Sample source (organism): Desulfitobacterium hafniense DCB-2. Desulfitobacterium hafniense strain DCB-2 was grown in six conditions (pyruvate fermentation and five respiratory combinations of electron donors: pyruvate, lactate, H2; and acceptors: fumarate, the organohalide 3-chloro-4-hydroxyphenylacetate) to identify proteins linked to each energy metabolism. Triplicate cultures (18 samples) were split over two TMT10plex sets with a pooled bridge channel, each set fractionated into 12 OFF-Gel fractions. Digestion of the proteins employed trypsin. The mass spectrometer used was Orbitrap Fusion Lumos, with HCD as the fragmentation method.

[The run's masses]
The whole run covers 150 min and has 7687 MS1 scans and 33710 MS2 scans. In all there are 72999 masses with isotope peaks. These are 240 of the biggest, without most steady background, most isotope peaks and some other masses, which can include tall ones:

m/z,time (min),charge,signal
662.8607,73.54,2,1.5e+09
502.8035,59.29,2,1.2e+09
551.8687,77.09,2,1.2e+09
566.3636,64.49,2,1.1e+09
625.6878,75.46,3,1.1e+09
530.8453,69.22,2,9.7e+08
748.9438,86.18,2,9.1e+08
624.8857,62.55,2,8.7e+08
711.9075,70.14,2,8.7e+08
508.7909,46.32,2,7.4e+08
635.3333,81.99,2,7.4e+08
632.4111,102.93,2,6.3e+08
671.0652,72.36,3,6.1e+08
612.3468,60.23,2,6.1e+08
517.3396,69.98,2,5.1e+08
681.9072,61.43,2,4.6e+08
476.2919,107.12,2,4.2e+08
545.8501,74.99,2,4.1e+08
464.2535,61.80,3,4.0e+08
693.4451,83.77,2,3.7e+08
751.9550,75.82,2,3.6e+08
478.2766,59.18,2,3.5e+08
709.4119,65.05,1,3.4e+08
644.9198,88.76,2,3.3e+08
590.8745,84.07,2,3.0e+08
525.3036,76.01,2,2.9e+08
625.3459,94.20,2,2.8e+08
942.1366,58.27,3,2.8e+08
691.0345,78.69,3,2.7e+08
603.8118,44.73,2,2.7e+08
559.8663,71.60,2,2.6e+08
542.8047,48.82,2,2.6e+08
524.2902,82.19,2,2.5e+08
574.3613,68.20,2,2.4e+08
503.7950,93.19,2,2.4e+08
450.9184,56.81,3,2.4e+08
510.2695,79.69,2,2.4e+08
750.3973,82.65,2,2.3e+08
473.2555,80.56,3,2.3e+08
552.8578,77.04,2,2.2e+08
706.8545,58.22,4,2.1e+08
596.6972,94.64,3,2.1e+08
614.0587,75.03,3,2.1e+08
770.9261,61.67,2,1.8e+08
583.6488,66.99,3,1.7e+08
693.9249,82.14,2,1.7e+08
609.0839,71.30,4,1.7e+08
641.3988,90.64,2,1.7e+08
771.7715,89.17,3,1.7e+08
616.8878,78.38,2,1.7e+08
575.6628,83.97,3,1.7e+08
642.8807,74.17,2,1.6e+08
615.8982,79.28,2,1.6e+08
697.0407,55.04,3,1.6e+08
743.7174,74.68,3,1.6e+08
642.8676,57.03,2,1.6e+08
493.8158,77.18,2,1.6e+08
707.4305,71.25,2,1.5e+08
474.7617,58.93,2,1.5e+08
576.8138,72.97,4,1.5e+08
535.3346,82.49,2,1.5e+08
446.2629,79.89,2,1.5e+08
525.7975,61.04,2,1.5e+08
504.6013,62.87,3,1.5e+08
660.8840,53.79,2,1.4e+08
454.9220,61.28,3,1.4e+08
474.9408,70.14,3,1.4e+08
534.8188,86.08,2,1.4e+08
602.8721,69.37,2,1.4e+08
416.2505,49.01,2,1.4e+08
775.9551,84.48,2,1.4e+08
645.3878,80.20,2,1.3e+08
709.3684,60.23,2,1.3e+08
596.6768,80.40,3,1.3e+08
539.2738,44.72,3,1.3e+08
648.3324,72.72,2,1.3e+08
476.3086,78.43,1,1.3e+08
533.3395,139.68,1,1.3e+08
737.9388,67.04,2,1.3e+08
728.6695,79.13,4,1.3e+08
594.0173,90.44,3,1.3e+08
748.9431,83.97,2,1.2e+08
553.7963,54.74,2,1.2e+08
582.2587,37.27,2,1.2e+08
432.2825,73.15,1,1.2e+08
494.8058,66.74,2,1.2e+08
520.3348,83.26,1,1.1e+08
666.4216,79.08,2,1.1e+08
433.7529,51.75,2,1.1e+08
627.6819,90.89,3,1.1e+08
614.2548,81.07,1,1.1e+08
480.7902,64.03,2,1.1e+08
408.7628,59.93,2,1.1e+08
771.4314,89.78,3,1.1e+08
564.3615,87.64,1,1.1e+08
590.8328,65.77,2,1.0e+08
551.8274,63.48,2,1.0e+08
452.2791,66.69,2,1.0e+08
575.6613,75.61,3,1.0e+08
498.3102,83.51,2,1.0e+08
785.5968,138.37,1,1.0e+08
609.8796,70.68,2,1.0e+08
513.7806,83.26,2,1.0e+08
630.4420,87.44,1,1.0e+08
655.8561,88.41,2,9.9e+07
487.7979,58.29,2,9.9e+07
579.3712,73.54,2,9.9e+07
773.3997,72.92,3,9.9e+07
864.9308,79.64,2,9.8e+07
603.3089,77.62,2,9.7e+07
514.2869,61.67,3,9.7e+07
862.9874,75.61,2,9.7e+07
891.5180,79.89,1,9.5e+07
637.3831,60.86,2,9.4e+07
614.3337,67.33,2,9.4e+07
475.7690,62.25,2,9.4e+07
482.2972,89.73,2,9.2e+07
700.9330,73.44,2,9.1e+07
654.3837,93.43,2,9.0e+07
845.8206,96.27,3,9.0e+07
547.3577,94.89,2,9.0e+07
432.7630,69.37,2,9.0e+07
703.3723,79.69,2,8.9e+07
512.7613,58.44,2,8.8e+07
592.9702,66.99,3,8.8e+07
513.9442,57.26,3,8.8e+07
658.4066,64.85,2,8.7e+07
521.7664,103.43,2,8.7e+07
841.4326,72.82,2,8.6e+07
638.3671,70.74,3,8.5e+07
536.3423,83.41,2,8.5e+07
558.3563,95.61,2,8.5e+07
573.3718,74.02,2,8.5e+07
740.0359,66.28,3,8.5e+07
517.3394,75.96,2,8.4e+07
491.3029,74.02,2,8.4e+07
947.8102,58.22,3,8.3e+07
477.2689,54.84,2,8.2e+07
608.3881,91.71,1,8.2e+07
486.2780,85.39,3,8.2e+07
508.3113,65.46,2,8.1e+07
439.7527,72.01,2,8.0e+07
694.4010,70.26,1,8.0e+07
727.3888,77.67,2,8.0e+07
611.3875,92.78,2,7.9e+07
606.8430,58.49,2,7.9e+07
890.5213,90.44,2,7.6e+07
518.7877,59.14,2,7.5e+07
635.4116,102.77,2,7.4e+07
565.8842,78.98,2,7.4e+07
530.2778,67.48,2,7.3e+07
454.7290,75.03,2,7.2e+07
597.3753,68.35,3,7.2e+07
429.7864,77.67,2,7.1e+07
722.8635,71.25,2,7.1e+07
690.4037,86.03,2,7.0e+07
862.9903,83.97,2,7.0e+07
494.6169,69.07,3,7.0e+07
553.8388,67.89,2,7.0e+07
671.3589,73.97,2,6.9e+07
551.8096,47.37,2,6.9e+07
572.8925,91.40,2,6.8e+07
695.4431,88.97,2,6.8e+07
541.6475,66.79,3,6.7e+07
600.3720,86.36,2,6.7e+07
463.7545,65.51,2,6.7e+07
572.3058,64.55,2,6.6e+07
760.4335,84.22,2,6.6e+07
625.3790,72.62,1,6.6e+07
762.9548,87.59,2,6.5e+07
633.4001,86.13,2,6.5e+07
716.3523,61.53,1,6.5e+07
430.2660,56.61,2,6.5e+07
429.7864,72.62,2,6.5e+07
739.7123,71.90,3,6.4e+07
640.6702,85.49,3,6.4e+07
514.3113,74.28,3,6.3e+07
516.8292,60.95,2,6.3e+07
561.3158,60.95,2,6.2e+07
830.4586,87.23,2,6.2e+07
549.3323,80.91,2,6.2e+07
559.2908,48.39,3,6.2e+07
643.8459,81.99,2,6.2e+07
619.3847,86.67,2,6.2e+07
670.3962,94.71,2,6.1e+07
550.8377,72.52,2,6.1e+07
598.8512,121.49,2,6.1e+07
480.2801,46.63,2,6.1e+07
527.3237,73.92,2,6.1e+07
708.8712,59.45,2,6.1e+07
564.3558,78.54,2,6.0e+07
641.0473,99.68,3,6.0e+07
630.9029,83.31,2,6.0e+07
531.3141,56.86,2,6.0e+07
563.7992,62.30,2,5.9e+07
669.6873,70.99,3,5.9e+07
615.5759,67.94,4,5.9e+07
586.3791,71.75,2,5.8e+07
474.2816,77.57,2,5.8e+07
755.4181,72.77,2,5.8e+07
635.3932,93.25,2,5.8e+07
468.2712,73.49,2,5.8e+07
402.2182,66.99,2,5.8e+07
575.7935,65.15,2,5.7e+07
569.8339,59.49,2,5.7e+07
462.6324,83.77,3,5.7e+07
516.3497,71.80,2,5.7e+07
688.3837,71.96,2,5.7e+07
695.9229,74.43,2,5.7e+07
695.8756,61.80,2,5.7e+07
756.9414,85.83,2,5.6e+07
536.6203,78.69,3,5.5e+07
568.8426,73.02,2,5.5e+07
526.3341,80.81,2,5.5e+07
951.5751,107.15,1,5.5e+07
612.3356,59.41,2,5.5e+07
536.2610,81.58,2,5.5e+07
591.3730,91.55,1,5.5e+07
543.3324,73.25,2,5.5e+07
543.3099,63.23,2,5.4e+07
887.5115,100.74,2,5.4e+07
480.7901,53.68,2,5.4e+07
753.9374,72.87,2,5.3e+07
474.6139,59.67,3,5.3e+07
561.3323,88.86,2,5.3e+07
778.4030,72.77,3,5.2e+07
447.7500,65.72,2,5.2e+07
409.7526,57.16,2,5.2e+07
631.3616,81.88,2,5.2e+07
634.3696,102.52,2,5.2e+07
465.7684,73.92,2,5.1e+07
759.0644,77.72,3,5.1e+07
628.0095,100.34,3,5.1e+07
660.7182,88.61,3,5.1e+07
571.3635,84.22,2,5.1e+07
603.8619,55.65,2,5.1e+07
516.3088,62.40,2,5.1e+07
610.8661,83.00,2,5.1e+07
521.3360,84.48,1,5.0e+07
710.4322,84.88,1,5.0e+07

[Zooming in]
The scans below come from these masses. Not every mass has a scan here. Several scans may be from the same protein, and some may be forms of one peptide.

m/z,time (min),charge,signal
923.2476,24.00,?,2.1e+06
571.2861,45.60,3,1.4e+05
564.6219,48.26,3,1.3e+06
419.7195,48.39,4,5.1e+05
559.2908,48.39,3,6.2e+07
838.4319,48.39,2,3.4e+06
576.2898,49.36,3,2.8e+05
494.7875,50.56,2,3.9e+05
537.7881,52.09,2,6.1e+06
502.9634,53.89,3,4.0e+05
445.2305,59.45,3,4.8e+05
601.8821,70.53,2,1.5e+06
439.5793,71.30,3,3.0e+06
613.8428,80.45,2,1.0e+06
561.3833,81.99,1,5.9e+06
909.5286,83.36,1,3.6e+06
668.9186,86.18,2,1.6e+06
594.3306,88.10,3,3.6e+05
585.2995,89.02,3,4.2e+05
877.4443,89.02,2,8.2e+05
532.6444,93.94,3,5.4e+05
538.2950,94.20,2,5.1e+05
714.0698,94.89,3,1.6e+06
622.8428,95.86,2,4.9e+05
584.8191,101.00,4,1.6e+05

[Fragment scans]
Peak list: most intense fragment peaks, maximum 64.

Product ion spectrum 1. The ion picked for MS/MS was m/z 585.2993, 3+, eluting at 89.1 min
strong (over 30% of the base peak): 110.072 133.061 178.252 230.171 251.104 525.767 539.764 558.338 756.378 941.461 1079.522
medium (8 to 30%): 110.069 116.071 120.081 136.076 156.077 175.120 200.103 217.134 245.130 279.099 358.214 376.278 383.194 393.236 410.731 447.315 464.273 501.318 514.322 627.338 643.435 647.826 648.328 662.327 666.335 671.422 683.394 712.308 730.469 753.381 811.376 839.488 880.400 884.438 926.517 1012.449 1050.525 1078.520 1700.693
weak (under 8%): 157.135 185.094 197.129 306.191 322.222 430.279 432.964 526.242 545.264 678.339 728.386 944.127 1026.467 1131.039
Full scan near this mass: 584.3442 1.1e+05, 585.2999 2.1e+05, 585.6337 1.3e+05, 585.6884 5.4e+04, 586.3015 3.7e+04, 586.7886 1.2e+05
Interpreted peaks: 110.072 [Imm-H] | 133.061 [y1] | 941.461 [b7] | 230.171 [intact tag] | 539.764 [b8++] | 756.378 [b4] | 120.081 [Imm-F] | 1078.520 [b8] | 136.076 [Imm-Y] | 884.438 [b6] | 464.273 [b2] | 1050.525 [a8] | 627.338 [b3] | 393.236 [b1] | 358.214 [internal PFL] | 728.386 [a4]
What it could be:
#1 [+229.1629]-YAYEAGGHPFLSVN [confident, 99%]
From: Putative aminopeptidase (Dhaf_2391, B8FTI6)

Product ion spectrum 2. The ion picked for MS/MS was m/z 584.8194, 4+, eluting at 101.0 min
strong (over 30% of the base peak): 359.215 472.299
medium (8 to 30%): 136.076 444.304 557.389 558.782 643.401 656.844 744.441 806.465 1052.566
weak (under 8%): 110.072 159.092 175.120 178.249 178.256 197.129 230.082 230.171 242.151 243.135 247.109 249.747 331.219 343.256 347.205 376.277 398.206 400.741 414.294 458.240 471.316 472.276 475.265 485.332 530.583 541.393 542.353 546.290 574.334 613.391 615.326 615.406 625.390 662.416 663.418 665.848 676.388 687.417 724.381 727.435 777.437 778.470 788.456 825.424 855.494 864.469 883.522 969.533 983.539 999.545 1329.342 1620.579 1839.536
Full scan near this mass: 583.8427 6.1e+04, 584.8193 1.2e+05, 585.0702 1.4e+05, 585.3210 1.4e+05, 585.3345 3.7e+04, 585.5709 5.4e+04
Interpreted peaks: 136.076 [Imm-Y] | 656.844 [b10-H2O++] | 558.782 [b8++] | 744.441 [y7] | 110.072 [Imm-H] | 574.334 [y5] | 230.171 [intact tag] | 475.265 [y4] | 864.469 [b6] | 347.205 [y3] | 175.120 [y1] | 615.326 [b9++] | 665.848 [b10++] | 777.437 [b5] | 676.388 [b4] | 825.424 [b13++] | 458.240 [y4-NH3] | 687.417 [y6]
What it could be:
#1 [+229.1629]-FDALTSHDITYVGIVQTAR [confident, 99%]
From: Aconitate hydratase domain protein (Dhaf_1133, B8FZW9)

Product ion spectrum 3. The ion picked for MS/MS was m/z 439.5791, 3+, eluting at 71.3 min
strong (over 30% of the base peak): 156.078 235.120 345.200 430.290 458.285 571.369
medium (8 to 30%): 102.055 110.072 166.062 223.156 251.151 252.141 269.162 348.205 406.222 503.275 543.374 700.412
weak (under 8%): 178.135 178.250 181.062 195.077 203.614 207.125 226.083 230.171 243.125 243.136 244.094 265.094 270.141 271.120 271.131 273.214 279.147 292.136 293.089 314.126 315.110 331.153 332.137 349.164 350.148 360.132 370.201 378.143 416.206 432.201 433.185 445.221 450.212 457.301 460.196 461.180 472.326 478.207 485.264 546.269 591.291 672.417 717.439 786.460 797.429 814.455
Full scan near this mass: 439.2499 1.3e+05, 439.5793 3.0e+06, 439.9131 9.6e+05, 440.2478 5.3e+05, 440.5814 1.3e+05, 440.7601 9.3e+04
Interpreted peaks: 458.285 [b2] | 345.200 [b1] | 235.120 [internal PH] | 571.369 [b3] | 156.078 [y1] | 430.290 [a2] | 269.162 [y2] | 251.151 [y2-H2O] | 700.412 [b4] | 110.072 [Imm-H] | 102.055 [Imm-E] | 406.222 [y3] | 348.205 [internal PHI] | 503.275 [y4] | 543.374 [a3] | 252.141 [y4++] | 207.125 [internal PH-CO] | 672.417 [a4] | 814.455 [b5] | 230.171 [intact tag] | 478.207 [internal ENPH] | 349.164 [internal NPH] | 226.083 [internal EN-H2O] | 203.614 [y3++] | 797.429 [b5-NH3] | 244.094 [internal EN] | 485.264 [y4-H2O] | 243.136 [internal LE] | 786.460 [a5]
What it could be:
#1 [+229.1629]-DLLENPHIH [confident, 99%]
From: DegV family protein (Dhaf_2801, B8FXA6)

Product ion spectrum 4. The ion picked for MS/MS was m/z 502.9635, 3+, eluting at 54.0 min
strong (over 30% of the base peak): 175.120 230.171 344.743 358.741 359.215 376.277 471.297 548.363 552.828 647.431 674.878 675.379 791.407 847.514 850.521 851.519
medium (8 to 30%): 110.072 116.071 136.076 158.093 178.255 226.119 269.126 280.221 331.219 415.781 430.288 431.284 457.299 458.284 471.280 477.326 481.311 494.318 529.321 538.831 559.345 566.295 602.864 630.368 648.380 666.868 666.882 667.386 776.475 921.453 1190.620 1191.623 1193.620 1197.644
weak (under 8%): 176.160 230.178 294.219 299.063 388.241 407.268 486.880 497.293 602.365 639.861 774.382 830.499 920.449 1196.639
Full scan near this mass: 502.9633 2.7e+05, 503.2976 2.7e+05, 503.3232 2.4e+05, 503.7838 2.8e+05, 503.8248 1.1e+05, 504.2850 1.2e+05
Interpreted peaks: 230.171 [intact tag] | 175.120 [y1] | 791.407 [y6] | 552.828 [b5++] | 471.297 [b4++] | 358.741 [b2++] | 136.076 [Imm-Y] | 158.093 [y1-NH3] | 667.386 [b7++ M+1] | 566.295 [y4] | 666.882 [b7++] | 921.453 [y7 M+1] | 407.268 [b3++] | 920.449 [y7] | 602.365 [b6++] | 294.219 [b1++] | 774.382 [y6-NH3]
What it could be:
#1 [+229.1629]-K[+229.1629]EPQYVER [confident, 99%]
From: Aconitate hydratase domain protein (Dhaf_1133, B8FZW9)

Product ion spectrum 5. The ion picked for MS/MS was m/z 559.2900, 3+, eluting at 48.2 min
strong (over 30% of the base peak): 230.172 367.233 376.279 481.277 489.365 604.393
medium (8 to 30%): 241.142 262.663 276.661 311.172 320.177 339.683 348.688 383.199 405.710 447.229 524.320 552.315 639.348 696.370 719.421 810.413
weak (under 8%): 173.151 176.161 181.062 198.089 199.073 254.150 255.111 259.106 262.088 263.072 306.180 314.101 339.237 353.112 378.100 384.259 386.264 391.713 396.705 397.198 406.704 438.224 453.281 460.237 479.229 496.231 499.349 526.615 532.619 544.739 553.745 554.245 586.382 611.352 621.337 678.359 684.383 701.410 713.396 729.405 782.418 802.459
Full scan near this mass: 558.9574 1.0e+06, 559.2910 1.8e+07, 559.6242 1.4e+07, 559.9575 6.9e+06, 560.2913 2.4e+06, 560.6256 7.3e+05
Interpreted peaks: 376.279 [y1] | 489.365 [y2] | 230.172 [intact tag] | 604.393 [y3] | 367.233 [b1] | 481.277 [b2] | 241.142 [b2++] | 719.421 [y4] | 552.315 [b3] | 276.661 [b3++] | 405.710 [b6++] | 639.348 [b4] | 810.413 [b6] | 696.370 [b5] | 320.177 [b4++] | 311.172 [b4-H2O++] | 524.320 [a3] | 348.688 [b5++] | 339.683 [b5-H2O++] | 339.237 [a1] | 263.072 [internal M[+15.9949]D] | 611.352 [a4] | 378.100 [internal M[+15.9949]DD] | 453.281 [a2] | 701.410 [y4-H2O] | 397.198 [b6-NH3++] | 621.337 [b4-H2O] | 802.459 [y5-CH4SO] | 586.382 [y3-H2O] | 396.705 [b6-H2O++] | 259.106 [internal SGN] | 479.229 [b7++] | 782.418 [a6] | 262.088 [internal NM[+15.9949]] | 678.359 [b5-H2O]
What it could be:
#1 [+229.1629]-HNASGNM[+15.9949]DDLK[+229.1629] [confident, 99%]
From: Aconitate hydratase domain protein (Dhaf_1133, B8FZW9)

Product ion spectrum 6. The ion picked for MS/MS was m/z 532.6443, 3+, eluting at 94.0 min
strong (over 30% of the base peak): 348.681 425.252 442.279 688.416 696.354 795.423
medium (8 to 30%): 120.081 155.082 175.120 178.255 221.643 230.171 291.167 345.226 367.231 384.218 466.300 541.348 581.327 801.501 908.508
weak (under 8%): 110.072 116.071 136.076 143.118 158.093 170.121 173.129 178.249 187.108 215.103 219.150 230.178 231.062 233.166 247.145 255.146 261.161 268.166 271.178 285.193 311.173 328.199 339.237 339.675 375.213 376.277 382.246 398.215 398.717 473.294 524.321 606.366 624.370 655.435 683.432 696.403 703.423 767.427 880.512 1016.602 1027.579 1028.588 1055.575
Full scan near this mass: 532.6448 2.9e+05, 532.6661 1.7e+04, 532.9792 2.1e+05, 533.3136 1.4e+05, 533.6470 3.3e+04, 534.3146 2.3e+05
Interpreted peaks: 696.354 [b4] | 442.279 [y4] | 348.681 [b4++] | 688.416 [y6] | 795.423 [b5] | 425.252 [y4-NH3] | 120.081 [Imm-F] | 367.231 [b1] | 541.348 [y5] | 291.167 [b3++] | 908.508 [b6] | 801.501 [y7] | 175.120 [y1] | 581.327 [b3] | 230.171 [intact tag] | 221.643 [y4++] | 155.082 [internal PG] | 345.226 [y3] | 466.300 [b2] | 233.166 [internal LF-CO] | 767.427 [a5] | 268.166 [internal PGI] | 219.150 [internal FV-CO] | 328.199 [y3-NH3] | 339.675 [b4-H2O++] | 261.161 [internal LF] | 339.237 [a1] | 398.215 [b5++] | 880.512 [a6] | 158.093 [y1-NH3] | 271.178 [y5++] | 187.108 [internal VD-CO] | 1055.575 [b7] | 1028.588 [a7 M+1] | 524.321 [y5-NH3] | 110.072 [Imm-H] | 1027.579 [a7] | 215.103 [internal VD] | 231.062 [internal DD] | 247.145 [internal FV]
What it could be:
#1 [+229.1629]-HVDDVLFVPGIR [confident, 99%]
From: Aconitate hydratase domain protein (Dhaf_1133, B8FZW9)

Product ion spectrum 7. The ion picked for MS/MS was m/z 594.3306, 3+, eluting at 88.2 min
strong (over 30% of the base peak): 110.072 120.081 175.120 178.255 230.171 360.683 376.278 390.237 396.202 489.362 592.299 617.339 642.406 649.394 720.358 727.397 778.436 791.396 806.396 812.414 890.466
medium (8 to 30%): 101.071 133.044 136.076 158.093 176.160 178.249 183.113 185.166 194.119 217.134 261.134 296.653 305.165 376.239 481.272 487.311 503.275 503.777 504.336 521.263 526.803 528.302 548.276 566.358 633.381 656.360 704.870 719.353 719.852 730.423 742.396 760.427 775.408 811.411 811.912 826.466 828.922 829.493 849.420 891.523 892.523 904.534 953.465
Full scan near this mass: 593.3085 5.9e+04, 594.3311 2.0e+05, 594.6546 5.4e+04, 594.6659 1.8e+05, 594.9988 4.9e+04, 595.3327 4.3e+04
Interpreted peaks: 376.278 [y1] | 791.396 [b6] | 230.171 [intact tag] | 649.394 [y3] | 489.362 [y2] | 720.358 [b5] | 778.436 [y4] | 592.299 [b4] | 727.397 [b6-CH4SO] | 890.466 [b7] | 656.360 [b5-CH4SO] | 892.523 [y5 M+1] | 891.523 [y5] | 521.263 [b3] | 826.466 [b7-CH4SO] | 133.044 [Imm-C(cam)] | 101.071 [Imm-Q] | 760.427 [y4-H2O] | 528.302 [b4-CH4SO]
What it could be:
#1 [+229.1629]-M[+15.9949]SGAQAVIEC[+57.0215]LK[+229.1629] [confident, 99%]
From: Acetolactate synthase (Dhaf_3617, B8FQU7)

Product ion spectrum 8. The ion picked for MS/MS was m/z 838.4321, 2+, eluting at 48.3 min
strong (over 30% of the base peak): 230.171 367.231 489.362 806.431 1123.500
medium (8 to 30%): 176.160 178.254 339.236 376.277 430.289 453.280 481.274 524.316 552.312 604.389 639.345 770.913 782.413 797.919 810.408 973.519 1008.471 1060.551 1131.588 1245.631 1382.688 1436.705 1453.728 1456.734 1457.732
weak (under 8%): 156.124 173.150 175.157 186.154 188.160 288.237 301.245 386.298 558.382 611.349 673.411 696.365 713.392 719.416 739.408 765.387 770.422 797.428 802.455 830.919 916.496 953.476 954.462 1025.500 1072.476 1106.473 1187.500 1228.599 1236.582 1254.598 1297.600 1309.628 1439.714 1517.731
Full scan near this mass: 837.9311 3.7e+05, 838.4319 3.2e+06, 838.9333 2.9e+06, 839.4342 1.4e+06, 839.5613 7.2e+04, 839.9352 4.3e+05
The same neutral mass as scan 5, at another charge and at about the same time. The peaks in common include scan 5's b3, b4, b5, b6, y1, y2, y3 and y4.
Interpreted peaks: 806.431 [parent-CH4SO++] | 230.171 [intact tag] | 489.362 [y2] | 1123.500 [b9-CH4SO] | 367.231 [b1] | 604.389 [y3] | 376.277 [y1] | 481.274 [b2] | 1245.631 [y10-CH4SO] | 339.236 [a1] | 782.413 [a6] | 1131.588 [y9-CH4SO] | 1060.551 [y8-CH4SO] | 552.312 [b3] | 1008.471 [b8-CH4SO] | 810.408 [b6] | 639.345 [b4] | 453.280 [a2] | 973.519 [y7-CH4SO] | 524.316 [a3] | 802.455 [y5-CH4SO] | 719.416 [y4] | 1236.582 [b10-CH4SO] | 1187.500 [b9] | 611.349 [a4] | 916.496 [y6-CH4SO] | 696.365 [b5] | 1072.476 [b8] | 1309.628 [y10]
What it could be:
#1 [+229.1629]-HNASGNM[+15.9949]DDLK[+229.1629] [confident, 99%]
From: Aconitate hydratase domain protein (Dhaf_1133, B8FZW9)

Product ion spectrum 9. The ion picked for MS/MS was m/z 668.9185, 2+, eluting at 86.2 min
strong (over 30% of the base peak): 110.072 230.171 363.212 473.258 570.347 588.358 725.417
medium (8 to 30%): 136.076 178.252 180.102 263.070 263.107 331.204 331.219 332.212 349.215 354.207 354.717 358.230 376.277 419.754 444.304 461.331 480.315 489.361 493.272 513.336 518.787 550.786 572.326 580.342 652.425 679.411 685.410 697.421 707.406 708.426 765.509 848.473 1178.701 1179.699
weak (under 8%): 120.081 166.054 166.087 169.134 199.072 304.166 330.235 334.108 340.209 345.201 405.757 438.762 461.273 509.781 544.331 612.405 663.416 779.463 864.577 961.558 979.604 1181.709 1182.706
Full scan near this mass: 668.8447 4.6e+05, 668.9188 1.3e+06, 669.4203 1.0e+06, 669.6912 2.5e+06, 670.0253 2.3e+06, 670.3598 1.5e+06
Interpreted peaks: 230.171 [intact tag] | 473.258 [b2] | 376.277 [y1] | 572.326 [b3] | 652.425 [y3] | 848.473 [b5] | 685.410 [b4] | 489.361 [y2] | 358.230 [b1] | 765.509 [y4] | 136.076 [Imm-Y] | 864.577 [y5] | 961.558 [b6] | 979.604 [y6] | 330.235 [a1] | 544.331 [a3]
What it could be:
#1 [+229.1629]-QDVIYLK[+229.1629] [confident, 99%]
From: CBS domain containing protein (Dhaf_3340, B8G2K8)

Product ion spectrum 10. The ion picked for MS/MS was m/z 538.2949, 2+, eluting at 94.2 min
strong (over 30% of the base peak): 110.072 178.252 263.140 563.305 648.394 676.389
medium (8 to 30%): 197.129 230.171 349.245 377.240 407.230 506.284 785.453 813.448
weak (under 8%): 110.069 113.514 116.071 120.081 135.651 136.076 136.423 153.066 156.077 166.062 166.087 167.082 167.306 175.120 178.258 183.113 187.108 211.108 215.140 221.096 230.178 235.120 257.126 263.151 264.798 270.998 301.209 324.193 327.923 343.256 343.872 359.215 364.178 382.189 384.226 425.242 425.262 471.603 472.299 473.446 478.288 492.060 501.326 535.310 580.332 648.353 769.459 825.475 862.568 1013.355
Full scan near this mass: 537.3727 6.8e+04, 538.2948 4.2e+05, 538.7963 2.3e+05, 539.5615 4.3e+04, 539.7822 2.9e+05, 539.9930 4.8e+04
Interpreted peaks: 563.305 [b3] | 263.140 [y2] | 110.072 [Imm-H] | 676.389 [b4] | 648.394 [a4] | 506.284 [b2] | 230.171 [intact tag] | 785.453 [a5] | 813.448 [b5] | 377.240 [b1] | 349.245 [a1] | 407.230 [b5++] | 235.120 [internal HP] | 535.310 [a3] | 478.288 [a2] | 120.081 [Imm-F] | 382.189 [y3-H2O] | 166.087 [y1]
What it could be:
#1 [+229.1629]-FEGIHPF [probable, 95%]
From: Filamentation induced by cAMP protein Fic (Dhaf_0086, B8FY50)

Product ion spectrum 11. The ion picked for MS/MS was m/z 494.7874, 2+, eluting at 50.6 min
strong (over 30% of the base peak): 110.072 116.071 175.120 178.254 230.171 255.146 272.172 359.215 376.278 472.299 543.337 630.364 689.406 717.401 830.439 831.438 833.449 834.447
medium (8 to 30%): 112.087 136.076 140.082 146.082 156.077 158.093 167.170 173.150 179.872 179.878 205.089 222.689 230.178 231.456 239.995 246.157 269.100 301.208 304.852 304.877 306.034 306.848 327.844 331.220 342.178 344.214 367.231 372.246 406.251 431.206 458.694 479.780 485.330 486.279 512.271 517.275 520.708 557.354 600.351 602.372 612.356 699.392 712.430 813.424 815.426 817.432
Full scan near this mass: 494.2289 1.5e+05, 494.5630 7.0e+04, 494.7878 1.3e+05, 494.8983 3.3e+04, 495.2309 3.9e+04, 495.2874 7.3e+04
Interpreted peaks: 175.120 [y1] | 255.146 [y2-NH3] | 630.364 [b4] | 230.171 [intact tag] | 543.337 [b3] | 717.401 [b5] | 472.299 [b2] | 359.215 [b1] | 272.172 [y2] | 689.406 [a5] | 699.392 [b5-H2O] | 158.093 [y1-NH3] | 517.275 [y5] | 112.087 [Imm-R-NH3] | 331.220 [a1] | 342.178 [y3-NH3] | 612.356 [b4-H2O] | 602.372 [a4]
What it could be:
#1 [+229.1629]-ELASSPR [confident, 98%]
From: Uncharacterized protein (Dhaf_0377, B8G1S1)

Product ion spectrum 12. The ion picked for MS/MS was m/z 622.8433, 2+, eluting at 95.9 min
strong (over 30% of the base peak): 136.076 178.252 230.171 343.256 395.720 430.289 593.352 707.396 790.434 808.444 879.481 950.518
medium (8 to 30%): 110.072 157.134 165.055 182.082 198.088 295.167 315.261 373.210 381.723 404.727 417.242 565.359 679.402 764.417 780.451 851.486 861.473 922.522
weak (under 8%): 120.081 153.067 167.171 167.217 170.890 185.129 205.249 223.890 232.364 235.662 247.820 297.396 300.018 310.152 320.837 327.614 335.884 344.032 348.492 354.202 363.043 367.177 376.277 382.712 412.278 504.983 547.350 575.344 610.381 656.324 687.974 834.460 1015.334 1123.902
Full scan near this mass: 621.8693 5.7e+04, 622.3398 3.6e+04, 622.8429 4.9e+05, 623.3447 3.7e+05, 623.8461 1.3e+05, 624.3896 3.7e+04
Interpreted peaks: 707.396 [b4] | 808.444 [b5] | 879.481 [b6] | 593.352 [b3] | 790.434 [b5-H2O] | 430.289 [b2] | 230.171 [intact tag] | 950.518 [b7] | 136.076 [Imm-Y] | 343.256 [b1] | 182.082 [y1] | 851.486 [a6] | 780.451 [a5] | 315.261 [a1] | 565.359 [a3] | 295.167 [y2] | 922.522 [a7] | 157.134 [internal AL-CO] | 679.402 [a4] | 861.473 [b6-H2O] | 412.278 [b2-H2O] | 575.344 [b3-H2O] | 185.129 [internal AL]
What it could be:
#1 [+229.1629]-ISYNTAALY [confident, 99%]
From: Putative aminopeptidase (Dhaf_2391, B8FTI6)

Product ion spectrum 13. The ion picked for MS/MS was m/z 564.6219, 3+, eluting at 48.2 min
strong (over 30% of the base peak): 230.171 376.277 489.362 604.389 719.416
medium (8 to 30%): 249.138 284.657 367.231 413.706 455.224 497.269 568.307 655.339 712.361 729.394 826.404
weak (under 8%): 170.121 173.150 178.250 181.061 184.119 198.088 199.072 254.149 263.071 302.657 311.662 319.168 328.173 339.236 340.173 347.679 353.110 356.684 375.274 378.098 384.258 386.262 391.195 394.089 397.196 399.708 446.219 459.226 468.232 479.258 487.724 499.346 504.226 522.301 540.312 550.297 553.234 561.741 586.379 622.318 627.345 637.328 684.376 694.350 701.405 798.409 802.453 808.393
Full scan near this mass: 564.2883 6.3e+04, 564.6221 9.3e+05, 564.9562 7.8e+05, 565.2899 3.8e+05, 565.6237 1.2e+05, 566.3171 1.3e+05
Interpreted peaks: none
What it could be: no confident match

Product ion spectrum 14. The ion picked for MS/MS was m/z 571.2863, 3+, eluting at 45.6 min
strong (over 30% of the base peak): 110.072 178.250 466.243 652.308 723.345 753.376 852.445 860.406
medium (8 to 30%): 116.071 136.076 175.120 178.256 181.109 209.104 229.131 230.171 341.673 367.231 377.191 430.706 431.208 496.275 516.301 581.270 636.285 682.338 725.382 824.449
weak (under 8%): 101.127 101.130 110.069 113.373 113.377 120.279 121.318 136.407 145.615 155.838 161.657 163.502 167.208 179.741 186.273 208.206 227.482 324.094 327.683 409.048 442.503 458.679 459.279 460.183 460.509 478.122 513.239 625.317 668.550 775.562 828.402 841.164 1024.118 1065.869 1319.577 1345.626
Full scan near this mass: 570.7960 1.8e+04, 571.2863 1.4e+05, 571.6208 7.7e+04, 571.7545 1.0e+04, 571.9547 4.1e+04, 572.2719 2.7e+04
Interpreted peaks: 110.072 [Imm-H] | 753.376 [b5] | 723.345 [y7] | 852.445 [b6] | 466.243 [y4] | 652.308 [y6] | 860.406 [y8] | 682.338 [b4] | 725.382 [a5] | 341.673 [b4++] | 175.120 [y1] | 824.449 [a6] | 430.706 [y8++] | 209.104 [internal HA] | 230.171 [intact tag] | 136.076 [Imm-Y] | 581.270 [y5] | 181.109 [internal HA-CO] | 377.191 [b5++] | 229.131 [y2-NH3] | 496.275 [b2] | 367.231 [b1] | 625.317 [b3] | 1345.626 [y13]
What it could be:
#1 [+229.1629]-HEQ[+0.9840]GAVHAADGYAR [confident, 99%]
From: Acetolactate synthase (Dhaf_3617, B8FQU7)

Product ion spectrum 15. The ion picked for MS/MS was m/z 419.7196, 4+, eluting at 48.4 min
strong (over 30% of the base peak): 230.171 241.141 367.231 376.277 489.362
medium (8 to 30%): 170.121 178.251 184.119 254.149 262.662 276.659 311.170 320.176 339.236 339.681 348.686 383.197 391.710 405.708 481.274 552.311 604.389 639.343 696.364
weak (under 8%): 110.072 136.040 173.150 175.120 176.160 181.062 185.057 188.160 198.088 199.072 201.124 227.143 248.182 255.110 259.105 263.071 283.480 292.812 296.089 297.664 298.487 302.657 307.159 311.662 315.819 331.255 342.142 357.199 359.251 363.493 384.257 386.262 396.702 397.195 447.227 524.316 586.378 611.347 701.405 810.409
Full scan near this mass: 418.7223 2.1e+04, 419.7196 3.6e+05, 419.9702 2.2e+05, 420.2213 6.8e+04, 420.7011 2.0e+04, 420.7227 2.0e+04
Same neutral mass as scan 8, in a different charge state and at about the same time. The peaks in common include scan 8's b2, b3, b4, b5, b6, y1, y2 and y3.
Interpreted peaks: 376.277 [y1] | 230.171 [intact tag] | 489.362 [y2] | 367.231 [b1] | 241.141 [b2++] | 481.274 [b2] | 405.708 [b6++] | 276.659 [b3++] | 696.364 [b5] | 552.311 [b3] | 320.176 [b4++] | 339.681 [b5-H2O++] | 348.686 [b5++] | 311.170 [b4-H2O++] | 184.119 [b1++] | 604.389 [y3] | 639.343 [b4] | 339.236 [a1] | 810.409 [b6] | 524.316 [a3] | 396.702 [b6-H2O++] | 397.195 [b6-NH3++] | 586.378 [y3-H2O] | 263.071 [internal M[+15.9949]D] | 359.251 [y1-NH3] | 110.072 [Imm-H] | 259.105 [internal SGN] | 701.405 [y4-H2O] | 311.662 [b4-NH3++] | 611.347 [a4]
What it could be:
#1 [+229.1629]-HNASGNM[+15.9949]DDLK[+229.1629] [confident, 99%]
From: Aconitate hydratase domain protein (Dhaf_1133, B8FZW9)

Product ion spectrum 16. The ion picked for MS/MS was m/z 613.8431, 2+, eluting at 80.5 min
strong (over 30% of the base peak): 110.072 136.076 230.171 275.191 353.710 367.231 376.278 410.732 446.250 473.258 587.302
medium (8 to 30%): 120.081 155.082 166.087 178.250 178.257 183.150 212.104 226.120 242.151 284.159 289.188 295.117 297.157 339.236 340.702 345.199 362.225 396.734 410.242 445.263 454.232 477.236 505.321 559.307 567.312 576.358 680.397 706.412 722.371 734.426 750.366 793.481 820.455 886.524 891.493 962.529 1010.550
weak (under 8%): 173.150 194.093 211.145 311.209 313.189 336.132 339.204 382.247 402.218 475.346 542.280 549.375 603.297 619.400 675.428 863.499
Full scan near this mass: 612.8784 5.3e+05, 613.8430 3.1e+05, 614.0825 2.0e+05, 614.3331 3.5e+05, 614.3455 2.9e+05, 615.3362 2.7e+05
Interpreted peaks: 410.732 [b5++] | 367.231 [b1] | 230.171 [intact tag] | 353.710 [b4++] | 446.250 [b6++] | 473.258 [b7-NH3++] | 110.072 [Imm-H] | 891.493 [b6] | 820.455 [b5] | 706.412 [b4] | 339.236 [a1] | 454.232 [internal PLEN] | 242.151 [internal AAV] | 962.529 [b7] | 166.087 [y1] | 120.081 [Imm-F] | 863.499 [a6] | 402.218 [b5-NH3++] | 549.375 [a3]
What it could be:
#1 [+229.1629]-HPLENAAVF [confident, 98%]
From: Filamentation induced by cAMP protein Fic (Dhaf_0086, B8FY50)

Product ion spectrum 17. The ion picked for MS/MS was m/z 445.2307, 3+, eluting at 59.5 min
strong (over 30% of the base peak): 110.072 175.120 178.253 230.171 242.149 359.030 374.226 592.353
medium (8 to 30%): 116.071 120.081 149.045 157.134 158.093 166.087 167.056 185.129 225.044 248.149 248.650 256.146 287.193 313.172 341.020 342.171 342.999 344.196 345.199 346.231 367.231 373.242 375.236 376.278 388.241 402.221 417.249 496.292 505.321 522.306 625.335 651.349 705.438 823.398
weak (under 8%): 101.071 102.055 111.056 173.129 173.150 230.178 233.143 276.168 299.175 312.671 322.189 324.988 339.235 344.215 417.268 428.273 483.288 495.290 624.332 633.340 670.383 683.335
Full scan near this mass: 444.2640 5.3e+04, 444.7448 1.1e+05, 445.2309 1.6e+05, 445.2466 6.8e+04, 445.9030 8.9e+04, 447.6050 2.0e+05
Interpreted peaks: 230.171 [intact tag] | 110.072 [Imm-H] | 374.226 [b2] | 175.120 [y1] | 342.171 [b5++] | 256.146 [b3++] | 120.081 [Imm-F] | 346.231 [a2] | 823.398 [y7] | 158.093 [y1-NH3] | 287.193 [b1] | 522.306 [y4] | 375.236 [y3] | 651.349 [y5] | 633.340 [y5-H2O] | 102.055 [Imm-E] | 683.335 [b5] | 483.288 [a3]
What it could be:
#1 [+229.1629]-GSHGDEFSLR [confident, 99%]
From: Uncharacterized protein (Dhaf_0377, B8G1S1)

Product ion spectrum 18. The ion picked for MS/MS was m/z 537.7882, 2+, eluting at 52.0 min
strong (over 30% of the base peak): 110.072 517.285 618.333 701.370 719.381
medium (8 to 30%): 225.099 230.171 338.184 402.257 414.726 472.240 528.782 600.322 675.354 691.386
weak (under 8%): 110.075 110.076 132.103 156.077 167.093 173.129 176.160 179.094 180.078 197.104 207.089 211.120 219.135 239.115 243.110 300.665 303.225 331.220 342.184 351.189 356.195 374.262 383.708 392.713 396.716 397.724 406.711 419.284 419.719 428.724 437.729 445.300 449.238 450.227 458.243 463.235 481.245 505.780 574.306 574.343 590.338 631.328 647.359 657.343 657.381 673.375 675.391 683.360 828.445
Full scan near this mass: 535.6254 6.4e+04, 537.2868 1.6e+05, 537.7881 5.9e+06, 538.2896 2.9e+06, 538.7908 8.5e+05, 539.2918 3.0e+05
Interpreted peaks: 110.072 [Imm-H] | 719.381 [b5] | 517.285 [b3] | 618.333 [b4] | 701.370 [b5-H2O] | 691.386 [a5] | 225.099 [internal HS] | 338.184 [y3-H2O] | 472.240 [b7++] | 600.322 [b4-H2O] | 528.782 [parent-H2O++] | 402.257 [b2] | 230.171 [intact tag] | 331.220 [b1] | 356.195 [y3] | 590.338 [a4] | 428.724 [b6++] | 219.135 [y2] | 463.235 [b7-H2O++] | 419.719 [b6-H2O++] | 239.115 [internal TH] | 303.225 [a1] | 132.103 [y1] | 211.120 [internal TH-CO] | 374.262 [a2] | 197.104 [internal HS-CO] | 207.089 [internal HS-H2O]
What it could be:
#1 [+229.1629]-TADTTHSI [confident, 99%]
From: Radical SAM core domain-containing protein (Dhaf_1335, B8G273)

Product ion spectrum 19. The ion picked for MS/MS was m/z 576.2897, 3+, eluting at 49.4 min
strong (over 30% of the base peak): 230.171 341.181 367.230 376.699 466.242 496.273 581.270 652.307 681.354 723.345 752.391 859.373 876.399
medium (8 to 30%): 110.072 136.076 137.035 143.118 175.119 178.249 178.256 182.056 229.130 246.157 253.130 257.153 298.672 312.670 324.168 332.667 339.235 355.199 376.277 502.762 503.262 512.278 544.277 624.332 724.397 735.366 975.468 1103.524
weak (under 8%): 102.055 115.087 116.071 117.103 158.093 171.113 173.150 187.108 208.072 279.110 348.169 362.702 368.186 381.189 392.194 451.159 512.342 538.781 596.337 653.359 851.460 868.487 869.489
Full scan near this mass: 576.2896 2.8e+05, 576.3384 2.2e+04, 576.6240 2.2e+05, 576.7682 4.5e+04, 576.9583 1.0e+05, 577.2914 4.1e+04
Compared with scan 14, this peptide measures about 15.01 Da heavier. Recurring here: scan 14's b1, b2, y1, y4, y5, y6 and y7.
Interpreted peaks: 466.242 [y4] | 341.181 [b4++] | 367.230 [b1] | 752.391 [b5] | 859.373 [y8-NH3] | 723.345 [y7] | 496.273 [b2] | 581.270 [y5] | 652.307 [y6] | 681.354 [b4] | 876.399 [y8] | 230.171 [intact tag] | 376.699 [b5++] | 312.670 [b3++] | 175.119 [y1] | 624.332 [b3] | 724.397 [a5] | 332.667 [b4-NH3++] | 975.468 [y9] | 229.130 [y2-NH3] | 110.072 [Imm-H] | 503.262 [b7++ M+1] | 339.235 [a1] | 246.157 [y2] | 1103.524 [y11] | 136.076 [Imm-Y] | 253.130 [internal VH[+15.9949]] | 502.762 [b7++] | 735.366 [b5-NH3] | 143.118 [internal AV-CO] | 324.168 [internal AVH[+15.9949]] | 381.189 [internal GAVH[+15.9949]] | 851.460 [b6] | 596.337 [a3] | 368.186 [b5-NH3++] | 653.359 [a4] | 171.113 [internal AV] | 102.055 [Imm-E] | 392.194 [y3-NH3] | 158.093 [y1-NH3]
What it could be:
#1 [+229.1629]-HEQGAVH[+15.9949]AADGYAR [probable, 90%]
From: Acetolactate synthase (Dhaf_3617, B8FQU7)

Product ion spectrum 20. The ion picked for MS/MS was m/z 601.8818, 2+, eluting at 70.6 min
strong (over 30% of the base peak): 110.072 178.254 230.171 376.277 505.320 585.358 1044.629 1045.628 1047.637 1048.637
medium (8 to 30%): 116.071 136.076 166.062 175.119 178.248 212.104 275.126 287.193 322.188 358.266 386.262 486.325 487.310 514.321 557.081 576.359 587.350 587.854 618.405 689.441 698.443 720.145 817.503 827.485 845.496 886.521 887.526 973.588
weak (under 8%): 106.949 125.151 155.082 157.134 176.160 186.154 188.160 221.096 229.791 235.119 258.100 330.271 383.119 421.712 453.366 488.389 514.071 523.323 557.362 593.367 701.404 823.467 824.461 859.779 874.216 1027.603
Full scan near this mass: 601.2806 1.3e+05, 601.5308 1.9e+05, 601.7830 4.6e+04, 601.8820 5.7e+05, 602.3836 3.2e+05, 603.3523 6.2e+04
Interpreted peaks: 230.171 [intact tag] | 376.277 [y1] | 505.320 [y2] | 585.358 [b4] | 386.262 [b2] | 514.321 [b3] | 287.193 [b1] | 827.485 [b6] | 358.266 [a2] | 618.405 [y3] | 698.443 [b5] | 689.441 [y4] | 817.503 [y5] | 486.325 [a3] | 487.310 [y2-H2O] | 557.362 [a4] | 593.367 [parent-NH3++]
What it could be:
#1 [+229.1629]-GVQALEK[+229.1629] [confident, 99%]
From: Aconitate hydratase domain protein (Dhaf_1133, B8FZW9)

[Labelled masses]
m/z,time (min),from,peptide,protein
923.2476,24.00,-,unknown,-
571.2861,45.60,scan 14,[+229.1629]-HEQ[+0.9840]GAVHAADGYAR,Acetolactate synthase (B8FQU7)
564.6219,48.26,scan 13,unknown,-
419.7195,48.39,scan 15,[+229.1629]-HNASGNM[+15.9949]DDLK[+229.1629],Aconitate hydratase domain protein (B8FZW9)
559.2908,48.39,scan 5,[+229.1629]-HNASGNM[+15.9949]DDLK[+229.1629],Aconitate hydratase domain protein (B8FZW9)
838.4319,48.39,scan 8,[+229.1629]-HNASGNM[+15.9949]DDLK[+229.1629],Aconitate hydratase domain protein (B8FZW9)
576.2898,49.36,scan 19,[+229.1629]-HEQGAVH[+15.9949]AADGYAR,Acetolactate synthase (B8FQU7)
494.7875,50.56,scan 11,[+229.1629]-ELASSPR,Uncharacterized protein (B8G1S1)
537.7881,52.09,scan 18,[+229.1629]-TADTTHSI,Radical SAM core domain-containing protein (B8G273)
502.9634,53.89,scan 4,[+229.1629]-K[+229.1629]EPQYVER,Aconitate hydratase domain protein (B8FZW9)
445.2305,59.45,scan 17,[+229.1629]-GSHGDEFSLR,Uncharacterized protein (B8G1S1)
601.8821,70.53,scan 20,[+229.1629]-GVQALEK[+229.1629],Aconitate hydratase domain protein (B8FZW9)
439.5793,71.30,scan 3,[+229.1629]-DLLENPHIH,DegV family protein (B8FXA6)
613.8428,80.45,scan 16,[+229.1629]-HPLENAAVF,Filamentation induced by cAMP protein Fic (B8FY50)
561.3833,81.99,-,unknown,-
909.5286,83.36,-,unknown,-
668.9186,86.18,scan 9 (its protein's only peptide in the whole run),[+229.1629]-QDVIYLK[+229.1629],CBS domain containing protein (B8G2K8) (rests on one peptide)
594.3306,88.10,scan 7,[+229.1629]-M[+15.9949]SGAQAVIEC[+57.0215]LK[+229.1629],Acetolactate synthase (B8FQU7)
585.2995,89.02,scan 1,[+229.1629]-YAYEAGGHPFLSVN,Putative aminopeptidase (B8FTI6)
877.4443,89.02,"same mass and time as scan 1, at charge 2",[+229.1629]-YAYEAGGHPFLSVN,Putative aminopeptidase (B8FTI6)
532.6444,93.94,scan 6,[+229.1629]-HVDDVLFVPGIR,Aconitate hydratase domain protein (B8FZW9)
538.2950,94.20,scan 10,[+229.1629]-FEGIHPF,Filamentation induced by cAMP protein Fic (B8FY50)
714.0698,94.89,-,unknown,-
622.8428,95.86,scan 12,[+229.1629]-ISYNTAALY,Putative aminopeptidase (B8FTI6)
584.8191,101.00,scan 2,[+229.1629]-FDALTSHDITYVGIVQTAR,Aconitate hydratase domain protein (B8FZW9)

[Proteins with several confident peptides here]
- Scans 1 and 12: 2 peptides of Putative aminopeptidase (Dhaf_2391, B8FTI6). These scans cover residues 44-57 and 230-238 of its 370 residues.
- Scans 2, 4, 5, 6, 8, 15 and 20: 5 peptides of Aconitate hydratase domain protein (Dhaf_1133, B8FZW9). These scans cover residues 63-73, 76-94, 598-605, 608-614 and 722-733 of its 783 residues.
- Scans 7, 14 and 19: 2 peptides of Acetolactate synthase (Dhaf_3617, B8FQU7). These scans cover residues 3-14 and 48-61 of its 563 residues.
- Scans 10 and 16: 2 peptides of Filamentation induced by cAMP protein Fic (Dhaf_0086, B8FY50). These scans cover residues 216-224 and 228-234 of its 304 residues.
- Scans 11 and 17: 2 peptides of Uncharacterized protein (Dhaf_0377, B8G1S1). These scans cover residues 4-13 and 156-162 of its 175 residues.